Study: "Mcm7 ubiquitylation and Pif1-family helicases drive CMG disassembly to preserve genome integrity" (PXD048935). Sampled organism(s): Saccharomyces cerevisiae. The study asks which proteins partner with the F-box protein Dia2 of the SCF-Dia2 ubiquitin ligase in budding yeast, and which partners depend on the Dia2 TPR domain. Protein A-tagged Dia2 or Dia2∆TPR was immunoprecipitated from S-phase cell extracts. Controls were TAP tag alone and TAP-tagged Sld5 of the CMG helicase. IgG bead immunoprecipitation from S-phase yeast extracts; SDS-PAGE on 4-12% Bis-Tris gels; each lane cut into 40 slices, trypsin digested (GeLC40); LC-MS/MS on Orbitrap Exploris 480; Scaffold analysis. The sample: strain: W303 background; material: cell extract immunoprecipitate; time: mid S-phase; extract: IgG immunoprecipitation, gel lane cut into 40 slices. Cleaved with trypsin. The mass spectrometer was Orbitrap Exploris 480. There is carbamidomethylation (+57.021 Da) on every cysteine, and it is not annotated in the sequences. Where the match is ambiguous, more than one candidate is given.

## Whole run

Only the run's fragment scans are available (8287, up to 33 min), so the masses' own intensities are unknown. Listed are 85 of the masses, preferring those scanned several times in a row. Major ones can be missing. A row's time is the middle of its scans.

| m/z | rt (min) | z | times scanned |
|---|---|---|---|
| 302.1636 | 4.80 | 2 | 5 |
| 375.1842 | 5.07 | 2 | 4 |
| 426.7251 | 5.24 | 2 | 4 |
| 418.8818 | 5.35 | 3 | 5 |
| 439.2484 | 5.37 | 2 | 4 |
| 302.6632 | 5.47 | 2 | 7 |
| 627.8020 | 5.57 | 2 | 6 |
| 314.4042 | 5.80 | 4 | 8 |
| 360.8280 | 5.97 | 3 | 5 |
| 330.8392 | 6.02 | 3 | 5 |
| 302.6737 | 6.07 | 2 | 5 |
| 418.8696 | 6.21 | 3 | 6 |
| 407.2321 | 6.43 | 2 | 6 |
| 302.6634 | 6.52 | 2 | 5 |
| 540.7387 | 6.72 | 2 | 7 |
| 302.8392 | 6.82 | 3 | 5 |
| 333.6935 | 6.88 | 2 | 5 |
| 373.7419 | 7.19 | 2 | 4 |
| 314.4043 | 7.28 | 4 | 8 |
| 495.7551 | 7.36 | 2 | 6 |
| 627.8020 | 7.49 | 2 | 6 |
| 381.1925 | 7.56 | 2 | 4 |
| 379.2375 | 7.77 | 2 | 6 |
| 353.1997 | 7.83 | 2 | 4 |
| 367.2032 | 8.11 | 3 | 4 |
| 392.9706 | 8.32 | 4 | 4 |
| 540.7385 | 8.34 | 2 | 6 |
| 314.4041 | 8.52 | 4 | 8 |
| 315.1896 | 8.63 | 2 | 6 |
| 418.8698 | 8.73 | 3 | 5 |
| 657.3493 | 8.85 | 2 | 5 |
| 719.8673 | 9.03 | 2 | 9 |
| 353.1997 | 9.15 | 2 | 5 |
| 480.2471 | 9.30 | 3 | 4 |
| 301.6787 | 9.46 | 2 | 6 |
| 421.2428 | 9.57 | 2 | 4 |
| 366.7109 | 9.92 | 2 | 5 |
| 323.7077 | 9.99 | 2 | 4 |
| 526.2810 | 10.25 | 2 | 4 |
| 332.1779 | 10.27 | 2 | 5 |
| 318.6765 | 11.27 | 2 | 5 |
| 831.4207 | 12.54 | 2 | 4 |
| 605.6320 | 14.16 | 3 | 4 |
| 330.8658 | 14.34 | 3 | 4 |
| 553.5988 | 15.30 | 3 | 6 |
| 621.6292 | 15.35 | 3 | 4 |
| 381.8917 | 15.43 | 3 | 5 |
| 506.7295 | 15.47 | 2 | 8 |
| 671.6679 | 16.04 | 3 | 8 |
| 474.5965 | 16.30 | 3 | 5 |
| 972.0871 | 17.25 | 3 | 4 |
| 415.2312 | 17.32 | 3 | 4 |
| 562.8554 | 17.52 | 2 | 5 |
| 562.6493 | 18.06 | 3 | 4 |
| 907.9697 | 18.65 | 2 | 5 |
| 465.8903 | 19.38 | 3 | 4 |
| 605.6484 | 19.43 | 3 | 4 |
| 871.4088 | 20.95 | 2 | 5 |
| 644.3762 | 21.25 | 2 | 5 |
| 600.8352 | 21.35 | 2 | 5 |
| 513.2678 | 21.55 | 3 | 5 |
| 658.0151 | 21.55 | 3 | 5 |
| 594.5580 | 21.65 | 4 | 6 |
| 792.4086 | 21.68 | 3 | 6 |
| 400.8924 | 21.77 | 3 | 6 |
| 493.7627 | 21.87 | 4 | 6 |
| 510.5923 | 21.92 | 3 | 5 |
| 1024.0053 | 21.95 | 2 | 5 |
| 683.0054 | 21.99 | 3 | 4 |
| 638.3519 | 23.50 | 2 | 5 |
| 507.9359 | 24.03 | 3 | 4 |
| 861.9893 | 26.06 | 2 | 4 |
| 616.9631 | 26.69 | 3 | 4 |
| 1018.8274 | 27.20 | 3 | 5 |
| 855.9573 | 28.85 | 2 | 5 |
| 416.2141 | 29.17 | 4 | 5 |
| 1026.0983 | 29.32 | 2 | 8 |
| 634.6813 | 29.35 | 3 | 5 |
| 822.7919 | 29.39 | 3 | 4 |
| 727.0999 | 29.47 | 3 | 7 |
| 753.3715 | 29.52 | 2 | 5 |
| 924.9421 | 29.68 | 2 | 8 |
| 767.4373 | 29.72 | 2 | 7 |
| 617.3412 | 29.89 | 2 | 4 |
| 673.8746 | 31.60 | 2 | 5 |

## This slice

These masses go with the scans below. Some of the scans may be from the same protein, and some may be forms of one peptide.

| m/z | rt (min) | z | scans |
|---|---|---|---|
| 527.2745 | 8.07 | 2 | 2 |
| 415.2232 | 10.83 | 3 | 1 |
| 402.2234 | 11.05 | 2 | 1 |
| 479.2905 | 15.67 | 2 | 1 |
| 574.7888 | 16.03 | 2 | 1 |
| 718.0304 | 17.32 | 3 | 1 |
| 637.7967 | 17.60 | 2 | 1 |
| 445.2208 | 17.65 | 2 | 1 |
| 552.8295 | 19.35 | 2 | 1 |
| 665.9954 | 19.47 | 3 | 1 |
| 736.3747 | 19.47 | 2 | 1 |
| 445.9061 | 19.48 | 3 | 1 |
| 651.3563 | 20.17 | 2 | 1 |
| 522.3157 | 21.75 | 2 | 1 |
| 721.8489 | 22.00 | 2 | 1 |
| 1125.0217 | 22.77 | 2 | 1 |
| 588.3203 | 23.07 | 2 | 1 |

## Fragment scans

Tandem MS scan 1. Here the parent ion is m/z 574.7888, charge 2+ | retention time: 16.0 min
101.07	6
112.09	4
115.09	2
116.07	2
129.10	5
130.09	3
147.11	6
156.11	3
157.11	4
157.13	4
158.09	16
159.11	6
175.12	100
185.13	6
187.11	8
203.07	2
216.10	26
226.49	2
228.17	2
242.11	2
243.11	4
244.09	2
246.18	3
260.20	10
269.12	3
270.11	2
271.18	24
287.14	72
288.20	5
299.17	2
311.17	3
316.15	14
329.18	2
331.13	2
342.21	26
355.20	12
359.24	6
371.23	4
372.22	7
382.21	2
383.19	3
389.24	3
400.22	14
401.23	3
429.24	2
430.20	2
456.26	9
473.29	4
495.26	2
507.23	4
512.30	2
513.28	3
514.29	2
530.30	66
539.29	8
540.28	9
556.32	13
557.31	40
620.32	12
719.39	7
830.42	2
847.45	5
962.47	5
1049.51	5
Fragment matches:
175.12	y(1) +R
507.23	y(4) +NSM
620.32	y(5) +L
719.39	y(6) +V
847.45	y(7) +Q
962.47	y(8) +D
1049.51	y(9) +S
187.11	b(2) +VS
430.20	b(4) +DQ
157.11	y(1)-H2O
158.09	y(1)-NH3
830.42	y(7)-NH3
159.11	a(2)
331.13	SDQ internal
101.07	imm Q
112.09	imm R-NH3
Leading candidate: VSDQVLNSMR (very high, 99%)
Source protein: Kinesin-like protein KIP3 (KIP3, P53086)

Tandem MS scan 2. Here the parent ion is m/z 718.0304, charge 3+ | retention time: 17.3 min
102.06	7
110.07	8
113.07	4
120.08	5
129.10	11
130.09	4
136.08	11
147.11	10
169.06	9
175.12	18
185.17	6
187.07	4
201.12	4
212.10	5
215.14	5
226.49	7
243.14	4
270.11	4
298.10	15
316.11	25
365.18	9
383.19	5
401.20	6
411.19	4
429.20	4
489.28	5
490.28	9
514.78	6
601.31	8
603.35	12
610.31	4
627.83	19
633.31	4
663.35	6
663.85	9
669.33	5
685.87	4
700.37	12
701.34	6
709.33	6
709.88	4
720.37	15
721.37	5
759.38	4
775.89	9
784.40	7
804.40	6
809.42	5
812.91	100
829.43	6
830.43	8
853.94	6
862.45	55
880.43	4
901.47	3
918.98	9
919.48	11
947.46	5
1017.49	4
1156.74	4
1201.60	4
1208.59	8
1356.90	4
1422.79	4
Fragment matches:
175.12	y(1) +R
514.78	y(9)(2+)
627.83	y(11)(2+) +PE
663.35	y(12)(2+) +A
720.37	y(13)(2+) +N
784.40	y(14)(2+) +Q
812.91	y(15)(2+) +G
862.45	y(16)(2+) +V
918.98	y(17)(2+) +I
187.07	b(2) +EG
316.11	b(3) +E
429.20	b(4) +I
775.89	y(14)-NH3(2+)
804.40	y(15)-NH3(2+)
853.94	y(16)-NH3(2+)
169.06	b(2)-H2O
298.10	b(3)-H2O
411.19	b(4)-H2O
880.43	b(9)-H2O
102.06	a(1)
401.20	a(4)
663.85	y(12)(2+) 13C
919.48	y(17)(2+) 13C
Leading candidate: EGEIVGQNAPEIGNENIGRR (very high, 99%)
Source protein: Protein SQS1 (SQS1, P53866)

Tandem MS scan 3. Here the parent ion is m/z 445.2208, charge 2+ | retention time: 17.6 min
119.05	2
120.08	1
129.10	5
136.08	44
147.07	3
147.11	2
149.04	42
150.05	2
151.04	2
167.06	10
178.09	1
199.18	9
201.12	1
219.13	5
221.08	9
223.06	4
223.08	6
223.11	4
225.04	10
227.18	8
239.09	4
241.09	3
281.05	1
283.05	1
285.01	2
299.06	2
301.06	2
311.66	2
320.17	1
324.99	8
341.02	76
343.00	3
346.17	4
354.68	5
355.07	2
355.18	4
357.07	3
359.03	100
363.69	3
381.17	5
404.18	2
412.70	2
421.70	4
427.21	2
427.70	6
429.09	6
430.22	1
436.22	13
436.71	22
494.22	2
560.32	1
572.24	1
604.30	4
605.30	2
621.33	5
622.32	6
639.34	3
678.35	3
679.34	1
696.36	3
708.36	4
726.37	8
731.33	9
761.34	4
Fragment matches: -
Leading candidate: not identified

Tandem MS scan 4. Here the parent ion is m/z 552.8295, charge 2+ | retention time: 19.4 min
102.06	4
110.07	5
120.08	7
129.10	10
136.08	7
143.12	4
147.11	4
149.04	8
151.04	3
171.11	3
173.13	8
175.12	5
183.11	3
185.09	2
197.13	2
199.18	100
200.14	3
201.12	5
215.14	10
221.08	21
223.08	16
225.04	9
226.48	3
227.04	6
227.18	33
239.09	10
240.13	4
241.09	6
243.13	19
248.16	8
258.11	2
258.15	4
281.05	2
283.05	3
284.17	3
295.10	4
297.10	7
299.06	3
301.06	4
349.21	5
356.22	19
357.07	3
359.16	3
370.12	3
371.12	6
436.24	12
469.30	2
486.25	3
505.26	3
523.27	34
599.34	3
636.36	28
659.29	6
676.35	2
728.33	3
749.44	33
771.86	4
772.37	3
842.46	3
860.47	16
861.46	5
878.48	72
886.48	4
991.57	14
Fragment matches:
147.11	y(1) +K
248.16	y(2) +T
349.21	y(3) +T
436.24	y(4) +S
523.27	y(5) +S
636.36	y(6) +I
749.44	y(7) +L
878.48	y(8) +E
991.57	y(9) +I
227.18	b(2) +II
356.22	b(3) +E
469.30	b(4) +L
129.10	y(1)-H2O
505.26	y(5)-H2O
860.47	y(8)-H2O
861.46	y(8)-NH3
199.18	a(2)
173.13	IS-CO internal
183.11	IS-H2O internal
201.12	IS internal
215.14	IE-CO internal
243.13	IE internal
102.06	imm E
Leading candidate: IIELISSTTK (very high, 99%)
Source protein: ISWI one complex protein 2 (IOC2, Q12072)

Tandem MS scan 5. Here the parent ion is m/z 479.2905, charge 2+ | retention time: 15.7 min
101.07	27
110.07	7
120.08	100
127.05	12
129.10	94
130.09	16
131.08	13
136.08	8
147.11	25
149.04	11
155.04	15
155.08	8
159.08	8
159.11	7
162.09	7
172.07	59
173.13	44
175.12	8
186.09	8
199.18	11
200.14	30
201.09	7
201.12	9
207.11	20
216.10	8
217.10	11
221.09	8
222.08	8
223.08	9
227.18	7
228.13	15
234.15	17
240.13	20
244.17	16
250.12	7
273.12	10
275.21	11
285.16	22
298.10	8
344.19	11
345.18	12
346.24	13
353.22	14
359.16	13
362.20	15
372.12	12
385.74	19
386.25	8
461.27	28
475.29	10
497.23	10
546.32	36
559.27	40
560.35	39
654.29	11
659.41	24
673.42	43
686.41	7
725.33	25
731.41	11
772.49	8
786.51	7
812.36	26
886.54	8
Fragment matches:
147.11	y(1) +K
234.15	y(2) +S
362.20	y(3) +Q
461.27	y(4) +V
673.42	y(6) +LV
786.51	y(7) +L
172.07	b(2) +GN
285.16	b(3) +L
129.10	y(1)-H2O
130.09	y(1)-NH3
344.19	y(3)-H2O
345.18	y(3)-NH3
155.04	b(2)-NH3
101.07	imm Q
Leading candidate: GNLLVVQSK (very high, 99%)
Source protein: Pheromone-regulated membrane protein 5 (PRM5, P40476)

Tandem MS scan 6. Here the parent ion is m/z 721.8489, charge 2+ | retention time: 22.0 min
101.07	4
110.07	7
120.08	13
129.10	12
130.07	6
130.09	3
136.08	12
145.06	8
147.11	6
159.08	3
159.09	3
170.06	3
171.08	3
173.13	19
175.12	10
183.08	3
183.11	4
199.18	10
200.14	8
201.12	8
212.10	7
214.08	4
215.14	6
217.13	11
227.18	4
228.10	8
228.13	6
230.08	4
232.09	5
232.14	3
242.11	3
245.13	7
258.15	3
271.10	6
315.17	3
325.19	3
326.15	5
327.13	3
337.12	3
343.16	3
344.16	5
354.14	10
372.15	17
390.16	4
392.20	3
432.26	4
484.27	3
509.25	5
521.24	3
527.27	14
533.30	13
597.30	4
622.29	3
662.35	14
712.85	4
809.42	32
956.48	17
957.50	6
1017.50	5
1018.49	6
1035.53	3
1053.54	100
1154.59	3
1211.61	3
Fragment matches:
175.12	y(1) +R
232.14	y(2) +G
432.26	y(4) +SL
533.30	y(5) +T
662.35	y(6) +E
809.42	y(7) +F
956.48	y(8) +F
1053.54	y(9) +P
527.27	y(9)(2+)
1154.59	y(10) +T
1211.61	y(11) +G
145.06	b(2) +SG
232.09	b(3) +S
390.16	b(5) +GT
1035.53	y(9)-H2O
597.30	y(11)-H2O(2+)
214.08	b(3)-H2O
271.10	b(4)-H2O
372.15	b(5)-H2O
712.85	prec-H2O(2+)
159.08	GT internal
173.13	SL-CO internal
183.11	SL-H2O internal
201.12	SL internal
217.13	PF-CO internal
245.13	PF internal
258.15	SLG internal
343.16	SGTP internal
392.20	PFF internal
120.08	imm F
Leading candidate: SGSGTPFFETSLGR (very high, 99%)
Source protein: ISWI one complex protein 2 (IOC2, Q12072)

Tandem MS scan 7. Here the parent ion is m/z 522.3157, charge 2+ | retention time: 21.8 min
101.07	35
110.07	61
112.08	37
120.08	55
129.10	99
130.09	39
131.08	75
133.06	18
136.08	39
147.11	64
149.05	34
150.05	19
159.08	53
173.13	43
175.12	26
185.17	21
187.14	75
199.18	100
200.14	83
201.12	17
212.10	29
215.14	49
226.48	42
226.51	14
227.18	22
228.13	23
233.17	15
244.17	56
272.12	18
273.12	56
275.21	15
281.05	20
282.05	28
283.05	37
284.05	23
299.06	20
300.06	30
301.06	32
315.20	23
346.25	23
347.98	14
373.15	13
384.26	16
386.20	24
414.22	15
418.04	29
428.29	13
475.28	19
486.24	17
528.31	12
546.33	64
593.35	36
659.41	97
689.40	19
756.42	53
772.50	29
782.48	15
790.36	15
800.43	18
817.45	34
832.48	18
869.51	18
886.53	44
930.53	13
Fragment matches:
147.11	y(1) +K
244.17	y(2) +P
315.20	y(3) +A
428.29	y(4) +L
689.40	y(6) +NF
817.45	y(7) +Q
930.53	y(8) +L
227.18	b(2) +LL
129.10	y(1)-H2O
130.09	y(1)-NH3
800.43	y(7)-NH3
199.18	a(2)
101.07	imm Q
120.08	imm F
Leading candidate: LLQNFLAPK (very high, 99%)
Source protein: ATP-dependent DNA helicase PIF1 (PIF1, P07271)

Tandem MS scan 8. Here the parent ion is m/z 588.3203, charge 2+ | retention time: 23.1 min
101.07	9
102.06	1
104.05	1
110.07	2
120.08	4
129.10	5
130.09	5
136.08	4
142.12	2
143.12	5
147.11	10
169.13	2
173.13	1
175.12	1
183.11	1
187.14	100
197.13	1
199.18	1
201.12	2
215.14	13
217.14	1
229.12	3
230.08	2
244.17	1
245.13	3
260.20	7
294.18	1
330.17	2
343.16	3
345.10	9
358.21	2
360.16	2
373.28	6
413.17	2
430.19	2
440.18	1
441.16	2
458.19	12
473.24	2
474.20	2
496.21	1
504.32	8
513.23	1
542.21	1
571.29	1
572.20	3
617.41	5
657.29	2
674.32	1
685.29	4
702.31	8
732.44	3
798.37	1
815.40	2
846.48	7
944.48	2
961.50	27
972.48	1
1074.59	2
Fragment matches: -
Leading candidate: no confident match

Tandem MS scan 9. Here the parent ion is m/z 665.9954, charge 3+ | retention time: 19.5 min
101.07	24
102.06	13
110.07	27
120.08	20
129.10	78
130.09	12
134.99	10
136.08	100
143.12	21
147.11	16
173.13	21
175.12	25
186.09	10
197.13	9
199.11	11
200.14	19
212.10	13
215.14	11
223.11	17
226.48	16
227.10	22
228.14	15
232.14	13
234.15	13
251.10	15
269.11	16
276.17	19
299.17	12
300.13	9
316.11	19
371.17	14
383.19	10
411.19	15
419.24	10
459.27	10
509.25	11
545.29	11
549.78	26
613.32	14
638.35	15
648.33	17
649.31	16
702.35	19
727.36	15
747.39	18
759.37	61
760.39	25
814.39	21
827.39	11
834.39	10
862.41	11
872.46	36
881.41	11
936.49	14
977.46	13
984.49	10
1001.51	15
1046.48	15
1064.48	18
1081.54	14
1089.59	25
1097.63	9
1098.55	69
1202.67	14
Compared with scan 2, this peptide measures about 156.10 Da lighter. Shared peaks include that scan's b(3) and y(1). Shifted by that mass, divided by the ion's charge: scan 2's y(11)(2+) to 549.78 (y(10)(2+) here).
Fragment matches:
175.12	y(1) +R
232.14	y(2) +G
459.27	y(4) +NI
702.35	y(6) +NE
759.37	y(7) +G
872.46	y(8) +I
1001.51	y(9) +E
1098.55	y(10) +P
549.78	y(10)(2+)
316.11	b(3) +EGE
827.39	b(8)
1081.54	y(10)-NH3
411.19	b(4)-H2O
977.46	b(10)-H2O
102.06	a(1)
300.13	GQN internal
371.17	GQNA internal
101.07	imm Q
Leading candidate: EGEIVGQNAPEIGNENIGR (very high, 99%)
Source protein: Protein SQS1 (SQS1, P53866)

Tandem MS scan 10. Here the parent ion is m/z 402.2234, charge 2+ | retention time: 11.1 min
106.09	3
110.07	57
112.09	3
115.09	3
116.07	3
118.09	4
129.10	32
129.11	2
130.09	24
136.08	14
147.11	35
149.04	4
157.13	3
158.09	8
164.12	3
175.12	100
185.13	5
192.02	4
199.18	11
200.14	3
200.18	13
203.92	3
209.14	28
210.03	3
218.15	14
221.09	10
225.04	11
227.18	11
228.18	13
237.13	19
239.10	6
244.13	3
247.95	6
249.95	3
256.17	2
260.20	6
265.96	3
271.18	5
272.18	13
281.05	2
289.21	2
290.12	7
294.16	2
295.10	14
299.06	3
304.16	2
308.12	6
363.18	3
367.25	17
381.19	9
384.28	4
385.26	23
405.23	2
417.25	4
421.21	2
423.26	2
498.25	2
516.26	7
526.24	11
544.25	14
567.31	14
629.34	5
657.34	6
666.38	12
Fragment matches:
147.11	y(1) +K
260.20	y(2) +L
423.26	y(3) +Y
567.31	y(5) +GS
666.38	y(6) +V
237.13	b(2) +HV
294.16	b(3) +G
381.19	b(4) +S
544.25	b(5) +Y
657.34	b(6) +L
129.10	y(1)-H2O
130.09	y(1)-NH3
363.18	b(4)-H2O
526.24	b(5)-H2O
209.14	a(2)
516.26	a(5)
629.34	a(6)
244.13	VGS internal
290.12	GSY-H2O internal
308.12	GSY internal
421.21	GSYL internal
110.07	imm H
136.08	imm Y
Leading candidate: HVGSYLK (very high, 99%)
Source protein: Kinesin-like protein KIP3 (KIP3, P53086)

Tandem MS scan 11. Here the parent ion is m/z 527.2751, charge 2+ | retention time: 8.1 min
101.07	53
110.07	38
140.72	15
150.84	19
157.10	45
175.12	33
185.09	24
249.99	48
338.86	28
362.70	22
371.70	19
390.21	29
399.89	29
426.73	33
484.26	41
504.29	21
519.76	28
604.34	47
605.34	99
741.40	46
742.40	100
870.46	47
Fragment matches:
175.12	y(1) +R
390.21	y(3) +SQ
604.34	y(5) +TL
741.40	y(6) +H
185.09	b(2) +SP
157.10	a(2)
101.07	imm Q
110.07	imm H
Leading candidate: SPQHTLSQR (very high, 99%)
Source protein: ISWI one complex protein 2 (IOC2, Q12072)

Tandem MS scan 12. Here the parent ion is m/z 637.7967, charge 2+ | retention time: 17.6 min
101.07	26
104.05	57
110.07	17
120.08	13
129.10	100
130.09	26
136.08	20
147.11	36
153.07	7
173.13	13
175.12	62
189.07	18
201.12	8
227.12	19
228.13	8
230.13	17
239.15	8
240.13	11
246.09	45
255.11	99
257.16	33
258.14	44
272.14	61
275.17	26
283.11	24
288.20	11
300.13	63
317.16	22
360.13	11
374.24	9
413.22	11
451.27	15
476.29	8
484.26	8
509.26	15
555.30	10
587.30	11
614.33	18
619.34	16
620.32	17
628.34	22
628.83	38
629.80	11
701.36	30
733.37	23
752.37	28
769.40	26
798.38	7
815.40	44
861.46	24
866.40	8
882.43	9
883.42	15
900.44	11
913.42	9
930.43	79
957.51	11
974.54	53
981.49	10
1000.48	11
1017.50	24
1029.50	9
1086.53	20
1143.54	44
Fragment matches:
175.12	y(1) +R
288.20	y(2) +L
451.27	y(3) +Y
614.33	y(4) +Y
701.36	y(5) +S
815.40	y(6) +N
930.43	y(7) +D
1029.50	y(8) +V
1143.54	y(10) +GG
189.07	b(2) +MG
246.09	b(3) +G
798.38	y(6)-NH3
104.05	imm M
136.08	imm Y
Leading candidate: MGGVDNSYYLR (very high, 99%)
Source protein: Protein SQS1 (SQS1, P53866)

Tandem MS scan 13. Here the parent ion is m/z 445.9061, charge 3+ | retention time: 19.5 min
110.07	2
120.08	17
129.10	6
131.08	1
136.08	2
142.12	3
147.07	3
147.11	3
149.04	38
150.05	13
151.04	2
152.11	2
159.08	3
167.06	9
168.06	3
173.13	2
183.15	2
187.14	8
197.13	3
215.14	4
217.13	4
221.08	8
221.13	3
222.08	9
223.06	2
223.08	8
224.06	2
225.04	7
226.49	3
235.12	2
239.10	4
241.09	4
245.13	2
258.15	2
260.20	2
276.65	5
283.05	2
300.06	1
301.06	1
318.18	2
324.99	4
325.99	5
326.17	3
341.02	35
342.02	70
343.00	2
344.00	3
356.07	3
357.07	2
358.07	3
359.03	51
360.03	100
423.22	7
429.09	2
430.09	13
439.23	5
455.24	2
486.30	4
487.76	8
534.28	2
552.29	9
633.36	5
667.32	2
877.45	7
Fragment matches:
147.11	y(1) +K
131.08	y(2)(2+) +N
318.18	y(3) +G
455.24	y(4) +H
552.29	y(5) +P
276.65	y(5)(2+)
667.32	y(6) +D
877.45	y(8) +PL
439.23	y(8)(2+)
487.76	y(9)(2+) +P
215.14	b(2) +LT
129.10	y(1)-H2O
197.13	b(2)-H2O
187.14	a(2)
110.07	imm H
120.08	imm F
Leading candidate: LTFPPLDPHGNK (high, 90%)
Source protein: Protein SQS1 (SQS1, P53866)

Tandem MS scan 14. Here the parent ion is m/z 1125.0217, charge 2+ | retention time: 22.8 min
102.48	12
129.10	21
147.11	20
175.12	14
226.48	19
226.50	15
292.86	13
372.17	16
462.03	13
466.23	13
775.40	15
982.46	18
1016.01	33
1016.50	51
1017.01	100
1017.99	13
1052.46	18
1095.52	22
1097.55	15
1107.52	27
Fragment matches: -
Leading candidate: unassigned

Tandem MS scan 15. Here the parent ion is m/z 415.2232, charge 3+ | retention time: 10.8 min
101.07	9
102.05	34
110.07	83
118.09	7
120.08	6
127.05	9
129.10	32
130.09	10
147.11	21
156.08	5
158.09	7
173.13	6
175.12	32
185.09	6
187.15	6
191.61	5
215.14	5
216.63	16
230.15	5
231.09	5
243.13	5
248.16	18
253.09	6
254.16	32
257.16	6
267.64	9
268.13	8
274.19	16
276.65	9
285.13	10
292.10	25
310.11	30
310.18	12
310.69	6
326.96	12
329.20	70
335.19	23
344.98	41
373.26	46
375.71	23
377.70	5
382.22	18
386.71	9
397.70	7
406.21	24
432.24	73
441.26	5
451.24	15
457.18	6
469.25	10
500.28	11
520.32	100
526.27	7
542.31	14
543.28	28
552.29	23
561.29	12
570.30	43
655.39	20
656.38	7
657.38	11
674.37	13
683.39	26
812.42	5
Fragment matches:
147.11	y(1) +K
248.16	y(2) +T
335.19	y(3) +S
432.24	y(4) +P
216.63	y(4)(2+)
561.29	y(5) +E
674.37	y(6) +L
254.16	b(2) +RP
382.22	b(3) +Q
191.61	b(3)(2+)
469.25	b(4) +S
570.30	b(5) +T
683.39	b(6) +L
812.42	b(7) +E
129.10	y(1)-H2O
130.09	y(1)-NH3
230.15	y(2)-H2O
543.28	y(5)-H2O
451.24	b(4)-H2O
552.29	b(5)-H2O
276.65	b(5)-H2O(2+)
441.26	a(4)
542.31	a(5)
655.39	a(6)
101.07	imm Q
102.05	imm E
Leading candidate: RPQSTLEPSTK (high, 90%)
Source protein: ISWI one complex protein 2 (IOC2, Q12072)

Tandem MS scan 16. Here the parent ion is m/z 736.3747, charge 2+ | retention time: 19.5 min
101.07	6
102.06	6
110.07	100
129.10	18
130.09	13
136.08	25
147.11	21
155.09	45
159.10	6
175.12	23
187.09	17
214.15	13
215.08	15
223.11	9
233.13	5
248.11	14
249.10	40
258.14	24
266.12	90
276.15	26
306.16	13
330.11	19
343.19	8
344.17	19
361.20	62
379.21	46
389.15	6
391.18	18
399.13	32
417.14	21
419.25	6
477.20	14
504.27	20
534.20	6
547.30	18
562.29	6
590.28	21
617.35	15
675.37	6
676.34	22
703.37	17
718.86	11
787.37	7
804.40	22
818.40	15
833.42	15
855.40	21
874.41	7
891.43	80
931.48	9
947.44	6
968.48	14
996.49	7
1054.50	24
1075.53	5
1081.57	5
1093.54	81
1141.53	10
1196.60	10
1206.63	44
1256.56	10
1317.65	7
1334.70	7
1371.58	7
Fragment matches:
147.11	y(1) +K
276.15	y(2) +E
391.18	y(3) +D
504.27	y(4) +L
617.35	y(5) +I
833.42	y(7) +SE
996.49	y(8) +Y
1093.54	y(9) +P
1206.63	y(10) +L
1334.70	y(11) +Q
266.12	b(2) +HQ
379.21	b(3) +L
855.40	b(7)
968.48	b(8) +I
1081.57	b(9) +L
1196.60	b(10) +D
129.10	y(1)-H2O
130.09	y(1)-NH3
258.14	y(2)-H2O
1075.53	y(9)-H2O
1317.65	y(11)-NH3
248.11	b(2)-H2O
249.10	b(2)-NH3
361.20	b(3)-H2O
590.28	b(10)-NH3(2+)
477.20	PYSE internal
703.37	PYSEIL internal
101.07	imm Q
102.06	imm E
110.07	imm H
136.08	imm Y
Leading candidate: HQLPYSEILDEK (very high, 99%)
Source protein: ISWI one complex protein 2 (IOC2, Q12072)

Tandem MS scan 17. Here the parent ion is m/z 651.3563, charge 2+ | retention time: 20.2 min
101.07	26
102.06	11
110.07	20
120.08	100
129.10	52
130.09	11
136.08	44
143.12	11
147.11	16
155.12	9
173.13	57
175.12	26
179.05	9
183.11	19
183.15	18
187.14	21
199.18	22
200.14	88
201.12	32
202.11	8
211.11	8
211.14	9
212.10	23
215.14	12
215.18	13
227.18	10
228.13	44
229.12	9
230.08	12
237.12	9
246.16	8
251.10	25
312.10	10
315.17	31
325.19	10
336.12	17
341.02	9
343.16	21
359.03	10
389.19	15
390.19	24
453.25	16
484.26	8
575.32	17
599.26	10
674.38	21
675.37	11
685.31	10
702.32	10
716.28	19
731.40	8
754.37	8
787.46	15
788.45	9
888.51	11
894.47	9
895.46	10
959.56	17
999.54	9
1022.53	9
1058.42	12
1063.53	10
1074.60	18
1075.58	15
Fragment matches:
147.11	y(1) +K
575.32	y(6)
674.38	y(7) +V
787.46	y(8) +L
888.51	y(9) +T
959.56	y(10) +A
1074.60	y(11) +D
228.13	b(2) +NL
343.16	b(3) +D
129.10	y(1)-H2O
130.09	y(1)-NH3
211.11	b(2)-NH3
200.14	a(2)
315.17	a(3)
Leading candidate: NLDATLVNGSLGK (very high, 99%)
Source protein: ATP-dependent DNA helicase PIF1 (PIF1, P07271)

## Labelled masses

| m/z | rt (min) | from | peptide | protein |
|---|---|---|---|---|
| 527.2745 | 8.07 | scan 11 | SPQHTLSQR | IOC2 |
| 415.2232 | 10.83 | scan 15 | RPQSTLEPSTK | IOC2 |
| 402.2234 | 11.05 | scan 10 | HVGSYLK | KIP3 |
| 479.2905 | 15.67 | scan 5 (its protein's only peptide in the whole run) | GNLLVVQSK | PRM5 (rests on one peptide) |
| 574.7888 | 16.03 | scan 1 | VSDQVLNSMR | KIP3 |
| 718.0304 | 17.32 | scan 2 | EGEIVGQNAPEIGNENIGRR | SQS1 |
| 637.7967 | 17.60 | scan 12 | MGGVDNSYYLR | SQS1 |
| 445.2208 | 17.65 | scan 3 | unknown | - |
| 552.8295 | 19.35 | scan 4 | IIELISSTTK | IOC2 |
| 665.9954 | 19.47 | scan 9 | EGEIVGQNAPEIGNENIGR | SQS1 |
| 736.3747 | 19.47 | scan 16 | HQLPYSEILDEK | IOC2 |
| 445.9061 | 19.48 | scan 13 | LTFPPLDPHGNK | SQS1 |
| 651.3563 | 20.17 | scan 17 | NLDATLVNGSLGK | PIF1 |
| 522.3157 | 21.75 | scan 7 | LLQNFLAPK | PIF1 |
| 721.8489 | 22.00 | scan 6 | SGSGTPFFETSLGR | IOC2 |
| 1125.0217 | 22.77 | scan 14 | unknown | - |
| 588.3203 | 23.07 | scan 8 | unknown | - |

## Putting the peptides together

- Scans 1 and 10: 2 peptides of Kinesin-like protein KIP3 (KIP3, P53086). These scans cover residues 111-120 and 452-458 of its 805 residues.
- Scans 2, 9, 12 and 13: 4 peptides of Protein SQS1 (SQS1, P53866). These scans cover residues 401-411, 615-626 and 707-726 of its 767 residues.
- Scans 4, 6, 11, 15 and 16: 5 peptides of ISWI one complex protein 2 (IOC2, Q12072). These scans cover residues 43-54, 451-464, 589-607 and 626-636 of its 812 residues.
- Scans 7 and 17: 2 peptides of ATP-dependent DNA helicase PIF1 (PIF1, P07271). These scans cover residues 503-511 and 526-538 of its 859 residues.